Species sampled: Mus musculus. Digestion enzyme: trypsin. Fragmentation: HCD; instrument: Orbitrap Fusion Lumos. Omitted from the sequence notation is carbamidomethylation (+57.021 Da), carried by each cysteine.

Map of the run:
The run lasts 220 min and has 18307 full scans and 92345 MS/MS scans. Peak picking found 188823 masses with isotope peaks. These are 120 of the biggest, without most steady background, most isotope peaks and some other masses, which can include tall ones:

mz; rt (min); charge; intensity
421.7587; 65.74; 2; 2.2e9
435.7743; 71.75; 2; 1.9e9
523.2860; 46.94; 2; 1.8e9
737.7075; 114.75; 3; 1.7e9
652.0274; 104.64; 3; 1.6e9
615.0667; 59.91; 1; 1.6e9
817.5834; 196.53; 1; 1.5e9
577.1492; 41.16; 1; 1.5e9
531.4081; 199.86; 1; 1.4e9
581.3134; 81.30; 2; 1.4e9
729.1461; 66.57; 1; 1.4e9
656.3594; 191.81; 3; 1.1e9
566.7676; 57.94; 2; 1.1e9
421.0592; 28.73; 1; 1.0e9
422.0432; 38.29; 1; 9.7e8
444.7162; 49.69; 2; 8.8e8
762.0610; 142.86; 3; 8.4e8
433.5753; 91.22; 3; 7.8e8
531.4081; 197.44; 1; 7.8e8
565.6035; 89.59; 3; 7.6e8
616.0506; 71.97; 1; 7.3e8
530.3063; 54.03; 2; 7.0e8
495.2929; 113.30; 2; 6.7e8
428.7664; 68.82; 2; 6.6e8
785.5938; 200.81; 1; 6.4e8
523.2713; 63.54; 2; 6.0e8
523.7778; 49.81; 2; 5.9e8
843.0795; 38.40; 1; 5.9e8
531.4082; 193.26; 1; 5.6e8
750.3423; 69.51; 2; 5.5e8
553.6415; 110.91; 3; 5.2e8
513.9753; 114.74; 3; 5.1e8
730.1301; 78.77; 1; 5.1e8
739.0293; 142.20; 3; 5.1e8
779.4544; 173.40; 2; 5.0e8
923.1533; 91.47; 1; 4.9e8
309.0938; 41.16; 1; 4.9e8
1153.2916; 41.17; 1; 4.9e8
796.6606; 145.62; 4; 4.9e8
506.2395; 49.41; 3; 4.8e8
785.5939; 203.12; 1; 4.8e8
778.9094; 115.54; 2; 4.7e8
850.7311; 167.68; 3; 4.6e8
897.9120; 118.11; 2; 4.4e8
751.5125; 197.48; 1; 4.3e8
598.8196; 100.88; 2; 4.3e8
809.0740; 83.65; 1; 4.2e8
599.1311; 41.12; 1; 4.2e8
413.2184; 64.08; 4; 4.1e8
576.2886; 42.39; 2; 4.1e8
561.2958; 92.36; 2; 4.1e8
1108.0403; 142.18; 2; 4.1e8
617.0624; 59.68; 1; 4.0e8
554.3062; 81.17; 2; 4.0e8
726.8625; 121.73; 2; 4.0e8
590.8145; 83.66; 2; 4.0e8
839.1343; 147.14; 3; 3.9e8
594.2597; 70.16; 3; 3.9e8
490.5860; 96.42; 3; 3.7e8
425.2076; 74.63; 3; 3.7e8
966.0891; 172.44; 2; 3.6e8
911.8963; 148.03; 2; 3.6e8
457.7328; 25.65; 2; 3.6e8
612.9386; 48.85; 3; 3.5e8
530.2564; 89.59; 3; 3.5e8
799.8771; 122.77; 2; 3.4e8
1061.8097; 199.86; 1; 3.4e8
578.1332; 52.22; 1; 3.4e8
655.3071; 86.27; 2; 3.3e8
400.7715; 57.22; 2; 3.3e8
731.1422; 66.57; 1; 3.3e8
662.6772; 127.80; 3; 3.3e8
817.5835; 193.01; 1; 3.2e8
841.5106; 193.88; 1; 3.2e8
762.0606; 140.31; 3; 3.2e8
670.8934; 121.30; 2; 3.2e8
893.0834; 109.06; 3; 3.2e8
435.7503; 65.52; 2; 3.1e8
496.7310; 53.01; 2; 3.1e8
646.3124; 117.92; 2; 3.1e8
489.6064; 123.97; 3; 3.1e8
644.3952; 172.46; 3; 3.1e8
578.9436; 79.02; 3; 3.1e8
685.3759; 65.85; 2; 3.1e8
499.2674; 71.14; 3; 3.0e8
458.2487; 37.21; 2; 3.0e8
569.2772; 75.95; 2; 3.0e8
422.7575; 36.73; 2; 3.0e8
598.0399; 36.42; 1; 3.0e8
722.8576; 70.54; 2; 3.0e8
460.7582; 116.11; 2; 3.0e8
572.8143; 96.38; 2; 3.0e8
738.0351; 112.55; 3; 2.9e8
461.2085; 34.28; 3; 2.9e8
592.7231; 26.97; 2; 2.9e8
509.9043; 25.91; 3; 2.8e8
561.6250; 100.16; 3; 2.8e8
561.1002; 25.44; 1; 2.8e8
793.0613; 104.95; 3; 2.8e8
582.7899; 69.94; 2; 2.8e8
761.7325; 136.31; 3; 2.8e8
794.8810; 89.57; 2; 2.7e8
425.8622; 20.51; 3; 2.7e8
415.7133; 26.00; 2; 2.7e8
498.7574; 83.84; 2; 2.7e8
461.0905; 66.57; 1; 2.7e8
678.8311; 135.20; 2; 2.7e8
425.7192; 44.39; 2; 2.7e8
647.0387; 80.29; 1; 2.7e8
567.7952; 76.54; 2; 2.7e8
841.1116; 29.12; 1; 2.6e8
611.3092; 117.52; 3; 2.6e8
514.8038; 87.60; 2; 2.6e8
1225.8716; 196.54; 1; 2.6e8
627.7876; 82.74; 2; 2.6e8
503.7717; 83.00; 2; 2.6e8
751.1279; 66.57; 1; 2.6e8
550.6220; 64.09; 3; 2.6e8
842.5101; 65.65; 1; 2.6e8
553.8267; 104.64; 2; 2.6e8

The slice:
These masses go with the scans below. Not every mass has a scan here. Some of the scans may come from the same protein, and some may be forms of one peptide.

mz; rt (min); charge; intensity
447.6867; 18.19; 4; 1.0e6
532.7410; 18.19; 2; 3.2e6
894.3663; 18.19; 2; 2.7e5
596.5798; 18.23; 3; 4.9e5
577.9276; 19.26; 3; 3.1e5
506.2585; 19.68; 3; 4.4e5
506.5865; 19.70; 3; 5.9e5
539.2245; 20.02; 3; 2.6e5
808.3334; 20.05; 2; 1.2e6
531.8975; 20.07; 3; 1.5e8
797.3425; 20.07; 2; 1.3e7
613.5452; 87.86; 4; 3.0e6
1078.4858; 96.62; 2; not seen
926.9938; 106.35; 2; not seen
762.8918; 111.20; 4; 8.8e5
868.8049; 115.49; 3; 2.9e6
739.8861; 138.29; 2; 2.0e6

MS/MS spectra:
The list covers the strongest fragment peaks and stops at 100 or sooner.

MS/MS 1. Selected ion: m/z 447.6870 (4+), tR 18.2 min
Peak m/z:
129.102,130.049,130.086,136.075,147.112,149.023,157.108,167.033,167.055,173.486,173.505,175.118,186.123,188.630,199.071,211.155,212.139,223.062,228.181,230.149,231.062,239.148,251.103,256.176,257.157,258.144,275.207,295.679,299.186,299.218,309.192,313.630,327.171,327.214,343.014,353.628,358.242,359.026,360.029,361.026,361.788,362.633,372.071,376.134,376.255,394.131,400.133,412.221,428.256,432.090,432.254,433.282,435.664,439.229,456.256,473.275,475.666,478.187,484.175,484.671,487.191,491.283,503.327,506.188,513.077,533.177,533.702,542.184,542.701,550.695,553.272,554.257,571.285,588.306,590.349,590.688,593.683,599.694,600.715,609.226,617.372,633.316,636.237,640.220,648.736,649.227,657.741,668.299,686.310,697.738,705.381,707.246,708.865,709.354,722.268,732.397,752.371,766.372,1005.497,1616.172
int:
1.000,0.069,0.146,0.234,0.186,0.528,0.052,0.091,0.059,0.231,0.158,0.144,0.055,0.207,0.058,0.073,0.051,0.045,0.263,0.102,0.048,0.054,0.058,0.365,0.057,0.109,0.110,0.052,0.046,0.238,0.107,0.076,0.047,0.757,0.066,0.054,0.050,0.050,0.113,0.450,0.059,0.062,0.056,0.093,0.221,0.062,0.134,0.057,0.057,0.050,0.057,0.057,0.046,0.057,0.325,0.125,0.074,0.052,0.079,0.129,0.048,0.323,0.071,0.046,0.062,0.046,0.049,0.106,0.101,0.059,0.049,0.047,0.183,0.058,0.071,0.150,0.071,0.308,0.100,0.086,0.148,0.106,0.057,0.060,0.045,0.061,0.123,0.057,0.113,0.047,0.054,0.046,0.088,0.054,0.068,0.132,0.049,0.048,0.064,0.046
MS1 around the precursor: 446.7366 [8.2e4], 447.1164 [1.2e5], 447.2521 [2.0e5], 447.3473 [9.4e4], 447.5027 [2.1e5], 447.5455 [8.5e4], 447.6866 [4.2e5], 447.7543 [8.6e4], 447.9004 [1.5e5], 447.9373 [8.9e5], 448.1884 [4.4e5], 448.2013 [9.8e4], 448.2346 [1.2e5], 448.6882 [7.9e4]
First choice: RVAEDDEDDDVDTKK plus a calcium ion in place of two protons (+37.947 Da), site not determined, good, 90%
Source protein: Prothymosin alpha (Ptma, P26350)
Matched peaks: y_1-H2O 129.102 | y_1-NH3 130.086 | y_1 147.112 | y_3++ 188.630 | int TK-H2O 212.139 | a_2 228.181 | int TK 230.149 | int DD 231.062 | b_2-NH3 239.148 | b_2 256.176 | y_2 275.207 | y_5++ 295.679 | a_3 299.218 | b_3 327.214 | y_3-H2O 358.242 | y_3 376.255 | b_4-NH3 439.229 | b_4 456.256 | y_4-H2O 473.275 | b_8-H2O++ 475.666 | y_8-H2O++ 478.187 | b_8++ 484.671 | y_8++ 487.191 | y_4 491.283 | int DDED(ca) 513.077 | b_9-H2O++ 533.177 | b_9++ 542.184 | b_5-H2O 553.272 | b_5-NH3 554.257 | b_5 571.285 | y_5 590.349 | b_10-H2O++ 590.688 | b_10++ 599.694 | y_10-NH3++ 600.715 | y_10++ 609.226 | b_11-H2O++ 640.220 | b_11++ 649.227 | y_11-H2O++ 657.741 | b_6-H2O 668.299 | b_6 686.310 | b_12-H2O++ 697.738 | y_6 705.381

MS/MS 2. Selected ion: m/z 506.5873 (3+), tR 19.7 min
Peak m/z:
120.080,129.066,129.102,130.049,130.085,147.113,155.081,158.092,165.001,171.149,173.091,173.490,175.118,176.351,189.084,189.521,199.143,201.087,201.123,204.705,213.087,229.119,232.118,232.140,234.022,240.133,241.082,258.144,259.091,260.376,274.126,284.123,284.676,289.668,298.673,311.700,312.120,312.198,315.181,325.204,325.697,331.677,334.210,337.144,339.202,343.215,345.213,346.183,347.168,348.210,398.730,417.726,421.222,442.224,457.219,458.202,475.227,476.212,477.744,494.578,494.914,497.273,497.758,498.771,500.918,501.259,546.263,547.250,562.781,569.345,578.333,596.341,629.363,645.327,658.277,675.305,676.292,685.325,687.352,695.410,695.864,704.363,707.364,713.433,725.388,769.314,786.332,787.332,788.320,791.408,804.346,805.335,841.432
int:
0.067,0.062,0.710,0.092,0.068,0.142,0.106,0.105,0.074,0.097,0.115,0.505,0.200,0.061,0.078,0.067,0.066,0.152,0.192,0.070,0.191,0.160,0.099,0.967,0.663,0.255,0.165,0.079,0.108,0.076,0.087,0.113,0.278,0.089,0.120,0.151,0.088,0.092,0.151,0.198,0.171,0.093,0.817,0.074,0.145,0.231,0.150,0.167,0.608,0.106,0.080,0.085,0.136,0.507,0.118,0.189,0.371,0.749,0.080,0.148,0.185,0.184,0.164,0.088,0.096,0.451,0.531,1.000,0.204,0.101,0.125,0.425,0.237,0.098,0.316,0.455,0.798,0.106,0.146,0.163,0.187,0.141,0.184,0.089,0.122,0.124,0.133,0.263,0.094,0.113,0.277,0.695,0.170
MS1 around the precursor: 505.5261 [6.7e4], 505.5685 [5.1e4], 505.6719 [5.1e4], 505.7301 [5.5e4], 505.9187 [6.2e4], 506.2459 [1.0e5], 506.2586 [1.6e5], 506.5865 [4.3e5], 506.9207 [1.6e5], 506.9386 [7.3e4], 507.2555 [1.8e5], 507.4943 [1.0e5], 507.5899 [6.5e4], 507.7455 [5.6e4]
First choice: EKKEVVEEAEN(deam)GR, firm, 98%
Source protein: Prothymosin alpha (Ptma, P26350)
Matched peaks: y_1-NH3 158.092 | y_1 175.118 | y_2 232.140 | b_2-H2O 240.133 | b_2 258.144 | y_5++ 274.126 | b_5-H2O++ 298.673 | y_3 347.168 | b_6-H2O++ 348.210 | y_4-H2O 458.202 | y_4 476.212 | b_8-NH3++ 477.744 | b_4-H2O 497.273 | parent-NH3+++ 500.918 | y_5 547.250 | b_5-H2O 596.341 | y_6-H2O 658.277 | y_6 676.292 | b_6-H2O 695.410 | b_6 713.433 | y_7-H2O 787.332 | y_7-NH3 788.320 | y_7 805.335

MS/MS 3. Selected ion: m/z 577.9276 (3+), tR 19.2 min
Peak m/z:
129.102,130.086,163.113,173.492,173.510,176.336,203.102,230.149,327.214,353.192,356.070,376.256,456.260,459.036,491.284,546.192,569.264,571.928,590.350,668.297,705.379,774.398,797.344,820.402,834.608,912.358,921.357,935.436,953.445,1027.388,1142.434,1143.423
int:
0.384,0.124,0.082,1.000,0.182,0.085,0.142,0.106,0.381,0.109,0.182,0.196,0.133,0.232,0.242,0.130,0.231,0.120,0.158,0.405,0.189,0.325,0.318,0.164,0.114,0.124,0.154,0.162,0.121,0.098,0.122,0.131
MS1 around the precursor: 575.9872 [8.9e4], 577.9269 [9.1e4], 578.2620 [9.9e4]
First choice: RVAED(-h2o)DEDDDVDTKK, tentative, 45% or RVAEDD(-h2o)EDDDVDTKK, tentative, 45%
Positional isomers that this scan does not fully resolve.
Source protein: Prothymosin alpha (Ptma, P26350)
Matched peaks, taking the likeliest candidate: y_1-H2O 129.102 | y_1-NH3 130.086 | int TK 230.149 | b_3 327.214 | y_6++ 353.192 | y_3 376.256 | b_4 456.260 | y_4 491.284 | parent-H2O+++ 571.928 | y_5 590.350 | b_6 668.297 | y_6 705.379 | b_7 797.344 | y_7 820.402 | b_8 912.358 | y_8 935.436 | b_9 1027.388 | b_10 1142.434

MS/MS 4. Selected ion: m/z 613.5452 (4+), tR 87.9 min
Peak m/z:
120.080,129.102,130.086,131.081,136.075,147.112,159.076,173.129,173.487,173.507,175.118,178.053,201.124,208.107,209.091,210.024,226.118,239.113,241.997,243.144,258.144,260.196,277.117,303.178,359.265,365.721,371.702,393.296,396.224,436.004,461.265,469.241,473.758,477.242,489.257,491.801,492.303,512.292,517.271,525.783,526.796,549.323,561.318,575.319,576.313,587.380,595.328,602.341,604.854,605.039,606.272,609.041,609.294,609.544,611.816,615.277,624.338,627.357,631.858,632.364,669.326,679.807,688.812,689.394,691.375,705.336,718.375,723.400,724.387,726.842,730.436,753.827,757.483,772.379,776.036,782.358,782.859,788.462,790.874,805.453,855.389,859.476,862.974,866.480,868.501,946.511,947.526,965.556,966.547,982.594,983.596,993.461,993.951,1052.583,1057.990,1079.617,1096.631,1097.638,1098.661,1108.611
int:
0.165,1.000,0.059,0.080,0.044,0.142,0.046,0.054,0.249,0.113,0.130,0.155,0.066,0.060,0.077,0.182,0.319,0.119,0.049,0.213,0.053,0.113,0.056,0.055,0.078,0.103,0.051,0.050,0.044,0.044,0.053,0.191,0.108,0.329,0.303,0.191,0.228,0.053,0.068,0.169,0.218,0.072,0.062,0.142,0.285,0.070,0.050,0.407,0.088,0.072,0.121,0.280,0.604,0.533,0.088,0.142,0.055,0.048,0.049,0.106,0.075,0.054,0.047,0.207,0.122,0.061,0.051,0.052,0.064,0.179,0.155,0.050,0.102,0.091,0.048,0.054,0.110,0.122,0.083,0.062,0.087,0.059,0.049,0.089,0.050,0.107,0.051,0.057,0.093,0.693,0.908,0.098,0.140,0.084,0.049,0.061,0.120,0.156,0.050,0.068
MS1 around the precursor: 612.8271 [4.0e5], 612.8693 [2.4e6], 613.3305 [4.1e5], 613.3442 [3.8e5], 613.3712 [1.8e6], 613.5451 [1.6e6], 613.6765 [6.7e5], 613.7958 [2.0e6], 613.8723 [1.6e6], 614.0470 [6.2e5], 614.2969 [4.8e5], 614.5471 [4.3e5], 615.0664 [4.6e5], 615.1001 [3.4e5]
First choice: HTVKFEEQDDFESEKLWQR, firm, 99%
Source protein: Oxysterol-binding protein-related protein 8 (Osbpl8, B9EJ86)
Matched peaks: Imm-F 120.080 | y_1 175.118 | b_2 239.113 | y_2 303.178 | y_5++ 365.721 | b_6++ 371.702 | y_7++ 473.758 | y_3 489.257 | b_5-H2O 595.328 | y_4 602.341 | b_10-H2O++ 606.272 | parent-H2O++++ 609.041 | parent-NH3++++ 609.294 | parent-NH3++++ M+1 609.544 | y_9++ 611.816 | b_10++ 615.277 | y_10++ 669.326 | b_11-H2O++ 679.807 | b_11++ 688.812 | y_16+++ 705.336 | b_6-H2O 724.387 | y_11++ 726.842 | y_5 730.436 | y_12-NH3++ 782.358 | y_12++ 790.874 | y_13++ 855.389 | y_6 859.476 | y_7 946.511 | y_15++ 993.461
Apparently also in the isolation window: KNPQAVLDVLK [z=2] - y_1 147.112 | b_2 243.144 | y_2 260.196 | y_3 359.265 | y_5 587.380 | y_7 757.483 | b_8 866.480 | y_9 982.594 | y_10 1096.631

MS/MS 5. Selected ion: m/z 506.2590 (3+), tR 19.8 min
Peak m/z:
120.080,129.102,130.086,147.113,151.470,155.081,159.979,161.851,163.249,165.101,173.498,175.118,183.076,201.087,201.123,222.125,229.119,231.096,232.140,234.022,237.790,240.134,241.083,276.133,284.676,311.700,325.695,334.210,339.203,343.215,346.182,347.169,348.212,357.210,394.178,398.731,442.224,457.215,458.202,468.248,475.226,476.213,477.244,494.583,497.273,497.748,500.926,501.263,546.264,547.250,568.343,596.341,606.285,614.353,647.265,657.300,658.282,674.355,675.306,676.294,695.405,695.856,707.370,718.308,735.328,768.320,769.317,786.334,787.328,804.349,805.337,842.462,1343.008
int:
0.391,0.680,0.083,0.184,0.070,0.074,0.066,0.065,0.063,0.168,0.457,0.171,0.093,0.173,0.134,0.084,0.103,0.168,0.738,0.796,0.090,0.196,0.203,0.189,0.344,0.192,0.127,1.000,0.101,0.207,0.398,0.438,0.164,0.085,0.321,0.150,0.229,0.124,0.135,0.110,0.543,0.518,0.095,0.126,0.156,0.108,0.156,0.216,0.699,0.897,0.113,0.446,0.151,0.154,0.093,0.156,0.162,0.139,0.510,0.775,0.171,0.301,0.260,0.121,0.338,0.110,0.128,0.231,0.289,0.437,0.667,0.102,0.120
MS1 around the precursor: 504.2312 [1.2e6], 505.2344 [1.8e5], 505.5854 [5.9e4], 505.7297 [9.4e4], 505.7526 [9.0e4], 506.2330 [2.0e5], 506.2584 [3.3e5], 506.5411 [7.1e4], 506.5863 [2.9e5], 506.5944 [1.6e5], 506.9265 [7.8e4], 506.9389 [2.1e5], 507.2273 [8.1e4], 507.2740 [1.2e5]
Against scan 2, this peptide measures about 0.98 Da lighter. Shared peaks include scan 2's y_1 and y_2. Shifted by that mass: that scan's y_3 to 346.182, y_4 to 475.226, y_5 to 546.264, y_6 to 675.306, y_7 to 804.349.
First choice: EKKEVVEEAENGR, firm, 99%
Source protein: Prothymosin alpha (Ptma, P26350)
Matched peaks: y_1 175.118 | y_2 232.140 | b_2-H2O 240.134 | y_3 346.182 | b_6-H2O++ 348.212 | b_6++ 357.210 | y_4-H2O 457.215 | y_4-NH3 458.202 | y_4 475.226 | b_8-H2O++ 477.244 | b_4-H2O 497.273 | y_5 546.264 | b_5-H2O 596.341 | b_5 614.353 | y_6-H2O 657.300 | y_6-NH3 658.282 | y_6 675.306 | b_6-H2O 695.405 | y_7-H2O 786.334 | y_7-NH3 787.328 | y_7 804.349 | b_7 842.462

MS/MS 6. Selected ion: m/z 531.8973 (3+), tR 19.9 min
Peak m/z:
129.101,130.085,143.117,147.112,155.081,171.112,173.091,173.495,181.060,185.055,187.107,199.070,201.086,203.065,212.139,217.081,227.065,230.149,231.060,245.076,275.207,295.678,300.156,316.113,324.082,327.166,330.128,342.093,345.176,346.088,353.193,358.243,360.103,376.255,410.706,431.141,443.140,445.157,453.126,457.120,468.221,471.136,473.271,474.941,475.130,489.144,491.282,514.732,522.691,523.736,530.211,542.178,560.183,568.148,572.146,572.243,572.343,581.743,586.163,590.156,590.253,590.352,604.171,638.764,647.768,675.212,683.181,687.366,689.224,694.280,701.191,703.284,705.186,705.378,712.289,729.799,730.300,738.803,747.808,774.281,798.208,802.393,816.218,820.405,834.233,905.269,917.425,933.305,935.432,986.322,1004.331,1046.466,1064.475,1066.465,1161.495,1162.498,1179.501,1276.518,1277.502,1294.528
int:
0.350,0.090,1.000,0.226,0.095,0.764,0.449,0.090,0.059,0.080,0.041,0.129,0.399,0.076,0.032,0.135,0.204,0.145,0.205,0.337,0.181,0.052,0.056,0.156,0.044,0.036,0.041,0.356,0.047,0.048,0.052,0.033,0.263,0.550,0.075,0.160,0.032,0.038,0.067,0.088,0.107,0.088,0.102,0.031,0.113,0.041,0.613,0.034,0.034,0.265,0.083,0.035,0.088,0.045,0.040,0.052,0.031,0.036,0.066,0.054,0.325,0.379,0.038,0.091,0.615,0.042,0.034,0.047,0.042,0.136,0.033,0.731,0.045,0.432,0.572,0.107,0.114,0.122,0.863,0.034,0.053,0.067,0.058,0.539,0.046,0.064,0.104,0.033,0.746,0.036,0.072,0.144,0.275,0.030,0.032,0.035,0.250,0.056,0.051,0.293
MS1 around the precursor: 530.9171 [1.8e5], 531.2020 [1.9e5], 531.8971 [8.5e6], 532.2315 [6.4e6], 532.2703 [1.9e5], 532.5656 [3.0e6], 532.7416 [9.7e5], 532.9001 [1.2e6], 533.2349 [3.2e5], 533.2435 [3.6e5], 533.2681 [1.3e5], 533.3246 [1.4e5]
Against scan 1, the neutral mass is about 194.05 Da lighter. Recurring here: scan 1's y_1, y_2, y_3, y_4, y_5, y_5++ and y_6.
First choice: VAEDDEDDDVDTKK, firm, 99%
Source protein: Prothymosin alpha (Ptma, P26350)
Matched peaks: y_1-H2O 129.101 | y_1-NH3 130.085 | a_2 143.117 | y_1 147.112 | b_2 171.112 | int AE-CO 173.091 | int DT-H2O 199.070 | int AE 201.086 | int DD-CO 203.065 | int TK-H2O 212.139 | int DT 217.081 | int ED-H2O 227.065 | int TK 230.149 | int DD 231.060 | int ED 245.076 | y_2 275.207 | y_5++ 295.678 | b_3 300.156 | int AED 316.113 | int DTK-H2O 327.166 | int DDV 330.128 | int EDD-H2O 342.093 | int DTK 345.176 | int DDD 346.088 | y_6++ 353.193 | y_3-H2O 358.243 | int EDD 360.103 | y_3 376.255 | y_7++ 410.706 | int AEDD 431.141 | int DDDV 445.157 | y_8++ 468.221 | y_4-H2O 473.271 | int DDED 475.130 | int EDDE 489.144 | y_4 491.282 | y_9-H2O++ 523.736 | b_5 530.211 | y_5-H2O 572.343 | y_10-NH3++ 581.743 | y_10++ 590.253 | y_5 590.352 | y_11-H2O++ 638.764 | y_11++ 647.768 | y_6-H2O 687.366 | y_12-H2O++ 703.284 | y_6 705.378 | y_12++ 712.289 | y_13-H2O++ 738.803 | y_13++ 747.808 | b_7 774.281 | y_7-H2O 802.393 | y_7 820.405 | y_8-H2O 917.425 | y_8 935.432 | b_9-H2O 986.322 | b_9 1004.331 | y_9-H2O 1046.466 | y_9 1064.475 | y_10-H2O 1161.495 | y_10-H2O M+1 1162.498 | y_10 1179.501 | y_11-H2O 1276.518 | y_11-NH3 1277.502 | y_11 1294.528

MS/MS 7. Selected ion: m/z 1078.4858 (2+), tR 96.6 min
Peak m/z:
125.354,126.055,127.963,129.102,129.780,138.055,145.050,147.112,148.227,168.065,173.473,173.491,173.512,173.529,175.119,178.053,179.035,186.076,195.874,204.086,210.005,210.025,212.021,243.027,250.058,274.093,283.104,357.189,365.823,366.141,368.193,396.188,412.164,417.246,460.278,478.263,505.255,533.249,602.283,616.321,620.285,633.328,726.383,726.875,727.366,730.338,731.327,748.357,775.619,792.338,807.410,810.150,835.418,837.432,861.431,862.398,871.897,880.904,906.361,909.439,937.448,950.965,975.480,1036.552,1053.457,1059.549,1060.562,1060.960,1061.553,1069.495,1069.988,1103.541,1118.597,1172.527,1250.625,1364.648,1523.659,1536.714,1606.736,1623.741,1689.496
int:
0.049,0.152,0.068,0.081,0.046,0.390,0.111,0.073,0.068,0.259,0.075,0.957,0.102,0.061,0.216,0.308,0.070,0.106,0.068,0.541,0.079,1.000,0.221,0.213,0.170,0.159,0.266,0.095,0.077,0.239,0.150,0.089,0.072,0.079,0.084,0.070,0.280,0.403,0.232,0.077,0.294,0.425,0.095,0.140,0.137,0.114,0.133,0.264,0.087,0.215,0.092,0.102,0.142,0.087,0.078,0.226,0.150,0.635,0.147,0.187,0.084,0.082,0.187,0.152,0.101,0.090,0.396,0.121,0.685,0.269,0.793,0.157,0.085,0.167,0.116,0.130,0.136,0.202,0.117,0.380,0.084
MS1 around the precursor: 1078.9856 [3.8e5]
First choice: AN(-nh3)NLHSGDNFQLNDSEIER, speculative, 35% or ANN(-nh3)LHSGDNFQLNDSEIER, speculative, 35%
Positional isomers that this scan does not fully resolve.
Source protein: Oxysterol-binding protein-related protein 8 (Osbpl8, B9EJ86), if the peptide is right
Matched peaks, taking the likeliest candidate: y_1 175.119 | b_3 283.104 | b_4 396.188 | y_3 417.246 | a_5 505.255 | b_5 533.249 | b_6-H2O 602.283 | b_6 620.285 | y_5 633.328 | y_6-H2O 730.338 | y_6-NH3 731.327 | y_6 748.357 | b_8 792.338 | y_7 862.398 | y_15-H2O++ 871.897 | y_15++ 880.904 | b_9 906.361 | y_16++ 937.448 | y_8 975.480 | b_10 1053.457 | parent-H2O++ 1069.495 | parent-NH3++ 1069.988 | y_9 1103.541 | y_10 1250.625 | y_11 1364.648 | b_14 1523.659 | y_13 1536.714 | y_14-NH3 1606.736 | y_14 1623.741

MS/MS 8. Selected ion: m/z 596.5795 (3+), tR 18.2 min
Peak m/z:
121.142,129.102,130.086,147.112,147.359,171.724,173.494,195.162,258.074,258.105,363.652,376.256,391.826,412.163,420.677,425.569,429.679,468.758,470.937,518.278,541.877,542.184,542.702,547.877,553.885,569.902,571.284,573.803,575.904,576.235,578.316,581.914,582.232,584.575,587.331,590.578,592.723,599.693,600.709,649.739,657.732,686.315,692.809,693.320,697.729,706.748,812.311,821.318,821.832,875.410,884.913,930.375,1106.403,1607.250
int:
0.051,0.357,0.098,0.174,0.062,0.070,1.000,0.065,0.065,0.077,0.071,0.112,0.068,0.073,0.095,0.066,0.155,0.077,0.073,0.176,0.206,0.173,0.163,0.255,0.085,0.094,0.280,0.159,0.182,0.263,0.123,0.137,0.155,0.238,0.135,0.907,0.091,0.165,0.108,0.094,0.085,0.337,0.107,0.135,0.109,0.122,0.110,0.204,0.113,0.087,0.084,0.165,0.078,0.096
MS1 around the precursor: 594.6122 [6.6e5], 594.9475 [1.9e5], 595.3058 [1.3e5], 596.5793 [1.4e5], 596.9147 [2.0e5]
The same neutral mass as scan 1, in a different charge state and at about the same time. A modification may sit on another residue here, which would move the fragments between the two sites. The peaks in common include scan 1's b_5, b_6, b_9++, b_10++, y_1 and y_3.
First choice: RVAEDDEDDDVDTKK with a calcium ion in place of two protons (+37.947 Da) (unlocalised), good, 90%
Source protein: Prothymosin alpha (Ptma, P26350)
Matched peaks: y_1-H2O 129.102 | y_1-NH3 130.086 | y_1 147.112 | y_3 376.256 | y_7-H2O++ 420.677 | y_7++ 429.679 | b_9++ 542.184 | y_9-H2O++ 542.702 | b_5 571.284 | parent-H2O+++ 590.578 | b_10++ 599.693 | y_10-NH3++ 600.709 | y_11-H2O++ 657.732 | b_6 686.315 | b_12-H2O++ 697.729 | b_12++ 706.748 | b_14-H2O++ 812.311 | b_14++ 821.318 | b_8 930.375

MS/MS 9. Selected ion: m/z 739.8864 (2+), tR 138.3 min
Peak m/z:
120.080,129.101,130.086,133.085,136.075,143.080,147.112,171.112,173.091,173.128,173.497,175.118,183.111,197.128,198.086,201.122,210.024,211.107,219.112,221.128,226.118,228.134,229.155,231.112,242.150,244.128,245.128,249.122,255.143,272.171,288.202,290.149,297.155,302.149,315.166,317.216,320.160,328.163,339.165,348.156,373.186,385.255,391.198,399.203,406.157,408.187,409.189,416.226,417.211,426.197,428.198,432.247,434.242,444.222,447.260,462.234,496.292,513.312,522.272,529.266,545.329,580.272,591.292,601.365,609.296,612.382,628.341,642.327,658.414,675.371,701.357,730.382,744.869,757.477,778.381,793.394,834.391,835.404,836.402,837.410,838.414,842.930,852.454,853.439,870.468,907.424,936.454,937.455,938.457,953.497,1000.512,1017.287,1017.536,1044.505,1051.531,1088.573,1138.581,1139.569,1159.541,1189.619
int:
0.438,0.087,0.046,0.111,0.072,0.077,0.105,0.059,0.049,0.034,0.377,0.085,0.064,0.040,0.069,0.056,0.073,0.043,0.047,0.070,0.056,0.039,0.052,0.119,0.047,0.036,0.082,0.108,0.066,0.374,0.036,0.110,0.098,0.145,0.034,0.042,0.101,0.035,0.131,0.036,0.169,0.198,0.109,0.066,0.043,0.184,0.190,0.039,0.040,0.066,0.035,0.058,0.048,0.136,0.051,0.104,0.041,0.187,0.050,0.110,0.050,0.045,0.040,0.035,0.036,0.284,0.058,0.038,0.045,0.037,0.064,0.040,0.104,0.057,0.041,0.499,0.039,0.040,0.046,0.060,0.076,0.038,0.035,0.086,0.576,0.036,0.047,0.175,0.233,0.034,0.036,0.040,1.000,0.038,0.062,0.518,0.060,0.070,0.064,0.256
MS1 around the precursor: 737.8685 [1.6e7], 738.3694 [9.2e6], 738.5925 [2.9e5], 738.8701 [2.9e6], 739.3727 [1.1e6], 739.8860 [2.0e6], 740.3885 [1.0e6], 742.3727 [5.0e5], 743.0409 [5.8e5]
First choice: AAFTAFEEVQLPR, firm, 99%
Source protein: Coiled-coil domain-containing protein 124 (Ccdc124, Q9D8X2)
Matched peaks: Imm-F 120.080 | b_2 143.080 | int TA 173.091 | y_1 175.118 | int AF 219.112 | int FT-CO 221.128 | int VQ 228.134 | int FT-H2O 231.112 | int QL 242.150 | int FT 249.122 | y_2-NH3 255.143 | y_2 272.171 | b_3 290.149 | int AFT-H2O 302.149 | int AFT 320.160 | int AFE 348.156 | b_4-H2O 373.186 | y_3 385.255 | b_4 391.198 | int FEE 406.157 | a_5 434.242 | b_5-H2O 444.222 | b_5 462.234 | y_4-NH3 496.292 | y_4 513.312 | b_6-H2O 591.292 | b_6 609.296 | y_5 612.382 | y_7-H2O 852.454 | y_7-NH3 853.439 | y_7 870.468 | y_8-NH3 1000.512 | y_8 1017.536 | y_9 1088.573 | y_10 1189.619

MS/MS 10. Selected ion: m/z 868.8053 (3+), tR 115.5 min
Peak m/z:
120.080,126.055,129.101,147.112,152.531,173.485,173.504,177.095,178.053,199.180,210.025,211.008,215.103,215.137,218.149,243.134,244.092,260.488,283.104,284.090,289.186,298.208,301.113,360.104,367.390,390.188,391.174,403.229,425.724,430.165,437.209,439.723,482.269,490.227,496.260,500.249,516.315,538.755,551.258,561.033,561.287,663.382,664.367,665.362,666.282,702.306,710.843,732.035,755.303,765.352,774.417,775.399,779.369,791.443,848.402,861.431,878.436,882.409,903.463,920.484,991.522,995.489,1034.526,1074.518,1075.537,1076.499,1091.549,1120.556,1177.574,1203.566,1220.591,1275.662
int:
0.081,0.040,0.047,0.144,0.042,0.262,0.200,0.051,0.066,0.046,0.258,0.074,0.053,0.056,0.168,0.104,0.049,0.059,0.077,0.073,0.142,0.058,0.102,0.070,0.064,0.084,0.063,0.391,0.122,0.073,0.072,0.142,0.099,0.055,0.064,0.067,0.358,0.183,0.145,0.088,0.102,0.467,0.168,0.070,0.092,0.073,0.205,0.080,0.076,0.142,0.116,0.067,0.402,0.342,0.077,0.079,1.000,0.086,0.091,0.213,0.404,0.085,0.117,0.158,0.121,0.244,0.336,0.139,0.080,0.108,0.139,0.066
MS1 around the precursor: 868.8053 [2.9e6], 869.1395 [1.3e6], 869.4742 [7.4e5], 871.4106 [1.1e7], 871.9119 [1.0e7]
First choice: unknown

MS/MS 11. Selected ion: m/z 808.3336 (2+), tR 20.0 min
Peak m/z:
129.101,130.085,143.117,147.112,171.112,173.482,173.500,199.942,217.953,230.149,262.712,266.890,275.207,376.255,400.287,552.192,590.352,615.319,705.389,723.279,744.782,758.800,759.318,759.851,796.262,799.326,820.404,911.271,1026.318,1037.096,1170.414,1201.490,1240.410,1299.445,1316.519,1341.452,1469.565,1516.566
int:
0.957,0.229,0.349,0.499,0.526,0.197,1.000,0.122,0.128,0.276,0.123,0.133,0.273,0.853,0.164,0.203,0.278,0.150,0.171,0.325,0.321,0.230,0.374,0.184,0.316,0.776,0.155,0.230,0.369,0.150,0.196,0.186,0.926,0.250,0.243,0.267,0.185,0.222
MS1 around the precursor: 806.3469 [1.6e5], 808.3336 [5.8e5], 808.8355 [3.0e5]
Relative to scan 6, the neutral mass is about 21.98 Da heavier. Recurring here: scan 6's b_2, y_1, y_2, y_3, y_5, y_6 and y_7. Shifted by that mass: scan 6's b_5 to 552.192, b_7 to 796.262, b_9 to 1026.318, y_10 to 1201.490, y_11 to 1316.519.
First choice: VAEDDEDDDVDTKK plus a sodium ion in place of a proton (+21.982 Da), site not determined, good, 90%
Source protein: Prothymosin alpha (Ptma, P26350)
Matched peaks: y_1-H2O 129.101 | y_1-NH3 130.085 | a_2 143.117 | y_1 147.112 | b_2 171.112 | int TK 230.149 | y_2 275.207 | y_3 376.255 | b_5 552.192 | y_5 590.352 | y_6 705.389 | y_12++ 723.279 | y_13++ 758.800 | b_7 796.262 | parent-H2O++ 799.326 | y_7 820.404 | b_8 911.271 | b_9 1026.318 | y_10 1201.490 | b_11 1240.410 | y_11 1316.519 | b_12 1341.452 | b_13 1469.565 | y_13 1516.566

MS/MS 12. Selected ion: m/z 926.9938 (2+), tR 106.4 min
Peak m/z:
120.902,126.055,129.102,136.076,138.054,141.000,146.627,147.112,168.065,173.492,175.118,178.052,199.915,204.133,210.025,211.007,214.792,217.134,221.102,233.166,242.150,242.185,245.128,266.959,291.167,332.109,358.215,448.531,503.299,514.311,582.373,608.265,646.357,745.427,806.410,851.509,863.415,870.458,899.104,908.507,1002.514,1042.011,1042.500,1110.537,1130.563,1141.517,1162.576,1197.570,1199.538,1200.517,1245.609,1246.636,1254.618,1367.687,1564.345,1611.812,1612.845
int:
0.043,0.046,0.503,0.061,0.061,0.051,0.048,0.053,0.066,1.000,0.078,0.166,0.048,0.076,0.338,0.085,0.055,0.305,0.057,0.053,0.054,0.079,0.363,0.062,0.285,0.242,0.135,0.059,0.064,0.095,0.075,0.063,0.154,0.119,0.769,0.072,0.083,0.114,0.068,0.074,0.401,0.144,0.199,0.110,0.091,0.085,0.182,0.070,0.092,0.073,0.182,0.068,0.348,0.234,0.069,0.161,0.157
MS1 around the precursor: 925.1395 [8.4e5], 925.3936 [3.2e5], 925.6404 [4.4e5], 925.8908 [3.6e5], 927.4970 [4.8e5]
First choice: LKPFLGSSDYVNQISGK, firm, 99%
Source protein: Oxysterol-binding protein-related protein 8 (Osbpl8, B9EJ86)
Matched peaks: y_1-H2O 129.102 | Imm-Y 136.076 | y_1 147.112 | y_2 204.133 | b_2 242.185 | y_3 291.167 | int PFL 358.215 | b_5-NH3 582.373 | y_6 646.357 | y_7 745.427 | y_15++ 806.410 | y_16++ 870.458 | y_10 1110.537 | y_11 1197.570 | y_12 1254.618 | y_13 1367.687 | y_15 1611.812
Apparently also in the isolation window: TDDYLDQPCLETINR [z=2] - y_1 175.118 | b_3 332.109 | y_4 503.299 | y_8 1002.514 | y_9 1130.563

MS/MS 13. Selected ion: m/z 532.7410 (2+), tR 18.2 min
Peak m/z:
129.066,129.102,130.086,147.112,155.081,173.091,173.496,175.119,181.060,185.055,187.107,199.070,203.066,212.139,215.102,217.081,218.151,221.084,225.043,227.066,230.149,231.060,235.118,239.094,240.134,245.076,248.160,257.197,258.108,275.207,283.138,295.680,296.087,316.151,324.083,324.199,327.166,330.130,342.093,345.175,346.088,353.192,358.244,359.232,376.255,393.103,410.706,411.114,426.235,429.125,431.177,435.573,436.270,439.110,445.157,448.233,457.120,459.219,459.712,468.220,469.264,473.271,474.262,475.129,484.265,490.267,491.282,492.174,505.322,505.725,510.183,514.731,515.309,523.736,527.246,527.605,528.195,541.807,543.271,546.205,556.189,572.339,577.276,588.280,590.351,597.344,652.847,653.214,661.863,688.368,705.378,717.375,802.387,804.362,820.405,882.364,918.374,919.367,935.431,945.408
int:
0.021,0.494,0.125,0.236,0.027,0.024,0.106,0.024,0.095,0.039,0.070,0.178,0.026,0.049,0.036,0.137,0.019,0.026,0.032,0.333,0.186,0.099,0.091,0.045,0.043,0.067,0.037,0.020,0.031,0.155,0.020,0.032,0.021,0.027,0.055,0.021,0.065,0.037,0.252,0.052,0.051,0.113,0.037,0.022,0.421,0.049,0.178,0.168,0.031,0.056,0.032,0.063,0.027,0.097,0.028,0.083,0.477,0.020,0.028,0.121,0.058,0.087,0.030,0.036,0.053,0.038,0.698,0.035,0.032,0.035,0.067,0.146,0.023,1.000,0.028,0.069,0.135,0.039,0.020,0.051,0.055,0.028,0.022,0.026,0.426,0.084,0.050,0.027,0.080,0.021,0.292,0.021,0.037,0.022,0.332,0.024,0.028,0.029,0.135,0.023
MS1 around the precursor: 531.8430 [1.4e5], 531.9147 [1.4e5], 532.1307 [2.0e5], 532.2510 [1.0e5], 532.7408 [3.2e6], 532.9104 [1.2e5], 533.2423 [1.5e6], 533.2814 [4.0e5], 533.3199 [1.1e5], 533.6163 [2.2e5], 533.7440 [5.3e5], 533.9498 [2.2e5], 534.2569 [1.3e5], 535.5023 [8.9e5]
Against scan 6, the neutral mass is about 529.20 Da lighter. Recurring here: that scan's y_5, y_5++, y_6, y_6++, y_7, y_7++, y_8 and y_8++. Shifted by that mass: that scan's b_7 to 245.076 (b_2 here), b_9 to 475.129 (b_4 here).
First choice: EDDDVDTKK, firm, 99%
Source protein: Prothymosin alpha (Ptma, P26350)
Matched peaks: y_1-H2O 129.102 | y_1-NH3 130.086 | y_1 147.112 | int DV-CO 187.107 | int DD-CO 203.066 | int TK-H2O 212.139 | int DV 215.102 | a_2 217.081 | b_2-H2O 227.066 | int TK 230.149 | int DD 231.060 | b_2 245.076 | y_2-H2O 257.197 | y_2 275.207 | y_5++ 295.680 | int VDT 316.151 | int DTK-H2O 327.166 | int DDV 330.130 | b_3-H2O 342.093 | int DTK 345.175 | int DDD 346.088 | y_6++ 353.192 | y_3-H2O 358.244 | y_3-NH3 359.232 | y_3 376.255 | y_7++ 410.706 | int DVDT 431.177 | int DDDV 445.157 | b_4-H2O 457.120 | y_8-H2O++ 459.219 | y_8++ 468.220 | y_4-H2O 473.271 | b_4 475.129 | y_4 491.282 | parent-H2O++ 523.736 | b_5-H2O 556.189 | y_5-H2O 572.339 | y_5 590.351 | y_6 705.378 | y_7-H2O 802.387 | y_7 820.405 | b_8 918.374 | y_8 935.431

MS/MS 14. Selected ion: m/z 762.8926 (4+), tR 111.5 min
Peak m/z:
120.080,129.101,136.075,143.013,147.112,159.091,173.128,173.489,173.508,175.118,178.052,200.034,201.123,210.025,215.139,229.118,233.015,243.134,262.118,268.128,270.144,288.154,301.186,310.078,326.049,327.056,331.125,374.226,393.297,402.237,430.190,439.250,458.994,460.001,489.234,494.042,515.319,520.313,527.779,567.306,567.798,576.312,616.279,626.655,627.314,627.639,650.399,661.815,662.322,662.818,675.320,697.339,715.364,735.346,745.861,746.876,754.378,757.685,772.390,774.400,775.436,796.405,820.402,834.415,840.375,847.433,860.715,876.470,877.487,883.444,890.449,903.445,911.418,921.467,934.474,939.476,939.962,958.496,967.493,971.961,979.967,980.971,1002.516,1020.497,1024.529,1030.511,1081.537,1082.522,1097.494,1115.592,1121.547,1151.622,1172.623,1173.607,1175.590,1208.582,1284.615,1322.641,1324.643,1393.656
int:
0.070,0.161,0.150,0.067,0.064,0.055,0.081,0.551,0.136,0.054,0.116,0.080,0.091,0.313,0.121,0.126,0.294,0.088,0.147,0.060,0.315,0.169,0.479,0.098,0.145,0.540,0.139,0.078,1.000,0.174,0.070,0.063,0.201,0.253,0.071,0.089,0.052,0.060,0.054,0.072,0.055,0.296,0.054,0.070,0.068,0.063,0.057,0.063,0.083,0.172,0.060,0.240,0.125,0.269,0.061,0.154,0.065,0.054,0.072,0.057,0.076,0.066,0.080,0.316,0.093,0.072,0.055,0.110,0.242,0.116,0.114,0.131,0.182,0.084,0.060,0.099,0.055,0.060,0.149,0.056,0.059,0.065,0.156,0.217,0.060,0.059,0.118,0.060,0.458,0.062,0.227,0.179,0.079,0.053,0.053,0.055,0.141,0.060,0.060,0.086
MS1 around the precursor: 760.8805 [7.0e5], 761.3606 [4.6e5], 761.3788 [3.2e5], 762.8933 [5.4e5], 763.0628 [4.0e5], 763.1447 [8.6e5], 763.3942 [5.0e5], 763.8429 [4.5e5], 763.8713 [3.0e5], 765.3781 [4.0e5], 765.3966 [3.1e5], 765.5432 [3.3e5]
First choice: SSLLGDSKDVLGPSTVVANSDEPQHLTPGK, firm, 99%
Source protein: Oxysterol-binding protein-related protein 8 (Osbpl8, B9EJ86)
Matched peaks: y_1-H2O 129.101 | y_1 147.112 | b_3-H2O 270.144 | b_3 288.154 | y_3 301.186 | y_4 402.237 | y_8++ 439.250 | y_5 515.319 | y_12++ 661.815 | y_12++ M+1 662.322 | y_13++ 697.339 | y_14++ 746.876 | y_22+++ 754.378 | y_15++ 796.405 | y_8 877.487 | y_26+++ 883.444 | y_17++ 890.449 | b_9 903.445 | y_19-H2O++ 958.496 | y_19++ 967.493 | b_10 1002.516 | b_11 1115.592 | y_10 1121.547 | b_12 1172.623 | y_11 1208.582 | y_12 1322.641 | y_26++ 1324.643 | y_13 1393.656
Apparently also in the isolation window: DSAGVWACCPYLK [z=2] - b_4 331.125 | b_5 430.190 | y_4 520.313 | y_6 840.375 | y_8 1097.494

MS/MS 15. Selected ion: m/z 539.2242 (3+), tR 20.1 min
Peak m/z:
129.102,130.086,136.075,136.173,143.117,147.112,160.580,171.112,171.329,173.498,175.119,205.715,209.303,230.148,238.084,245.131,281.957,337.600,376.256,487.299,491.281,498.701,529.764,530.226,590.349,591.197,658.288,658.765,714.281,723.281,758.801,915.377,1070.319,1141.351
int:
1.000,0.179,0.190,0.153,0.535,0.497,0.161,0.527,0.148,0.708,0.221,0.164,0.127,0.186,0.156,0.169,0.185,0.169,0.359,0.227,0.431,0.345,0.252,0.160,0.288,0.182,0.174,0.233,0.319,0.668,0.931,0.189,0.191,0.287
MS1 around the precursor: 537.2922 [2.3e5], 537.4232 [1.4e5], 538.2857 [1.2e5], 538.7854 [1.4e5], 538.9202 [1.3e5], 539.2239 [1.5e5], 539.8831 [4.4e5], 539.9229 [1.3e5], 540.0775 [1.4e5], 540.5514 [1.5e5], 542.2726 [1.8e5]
The same neutral mass as scan 11, at another charge and at about the same time. A modification may sit on another residue here, which would move the fragments between the two sites. Shared peaks include that scan's b_2, y_1, y_3, y_5, y_12++ and y_13++.
First choice: VAEDDEDDDVDTKK + a sodium ion in place of a proton (+21.982 Da) (site open), good, 90%
Source protein: Prothymosin alpha (Ptma, P26350)
Matched peaks: y_1-H2O 129.102 | y_1-NH3 130.086 | a_2 143.117 | y_1 147.112 | b_2 171.112 | int TK 230.148 | y_3 376.256 | y_4 491.281 | y_5 590.349 | y_11++ 658.765 | y_12-H2O++ 714.281 | y_12++ 723.281 | y_13++ 758.801

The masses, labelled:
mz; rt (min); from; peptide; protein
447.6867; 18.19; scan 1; RVAEDDEDDDVDTKK and a calcium ion in place of two protons (+37.947 Da), position not fixed by the fragments; Ptma
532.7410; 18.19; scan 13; EDDDVDTKK; Ptma
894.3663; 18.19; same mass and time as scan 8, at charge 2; RVAEDDEDDDVDTKK with a calcium ion in place of two protons (+37.947 Da); the site is not settled; Ptma
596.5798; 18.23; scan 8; RVAEDDEDDDVDTKK and a calcium ion in place of two protons (+37.947 Da), position not fixed by the fragments; Ptma
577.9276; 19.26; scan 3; RVAED(-h2o)DEDDDVDTKK (site uncertain); Ptma
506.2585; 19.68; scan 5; EKKEVVEEAENGR; Ptma
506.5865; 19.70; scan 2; EKKEVVEEAEN(deam)GR; Ptma
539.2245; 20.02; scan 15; VAEDDEDDDVDTKK plus a sodium ion in place of a proton (+21.982 Da), site not determined; Ptma
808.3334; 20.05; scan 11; VAEDDEDDDVDTKK and a sodium ion in place of a proton (+21.982 Da), position not fixed by the fragments; Ptma
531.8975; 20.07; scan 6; VAEDDEDDDVDTKK; Ptma
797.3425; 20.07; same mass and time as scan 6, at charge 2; VAEDDEDDDVDTKK; Ptma
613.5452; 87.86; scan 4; HTVKFEEQDDFESEKLWQR; Osbpl8
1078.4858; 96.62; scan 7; AN(-nh3)NLHSGDNFQLNDSEIER (only a guess); Osbpl8, if the peptide is right
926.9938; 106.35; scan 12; LKPFLGSSDYVNQISGK; Osbpl8
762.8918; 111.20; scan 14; SSLLGDSKDVLGPSTVVANSDEPQHLTPGK; Osbpl8
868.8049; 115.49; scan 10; unassigned; -
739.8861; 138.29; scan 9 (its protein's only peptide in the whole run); AAFTAFEEVQLPR; Ccdc124 (rests on one peptide)

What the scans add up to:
- Scans 1, 2, 3, 5, 6, 8, 11, 13 and 15: 4 peptides of Prothymosin alpha (Ptma, P26350). These scans cover residues 19-31 and 90-104 of its 111 residues.
- Scans 4, 12 and 14: 3 peptides of Oxysterol-binding protein-related protein 8 (Osbpl8, B9EJ86). These scans cover residues 13-42, 608-624 and 671-689 of its 889 residues. Scan 7 may belong here too.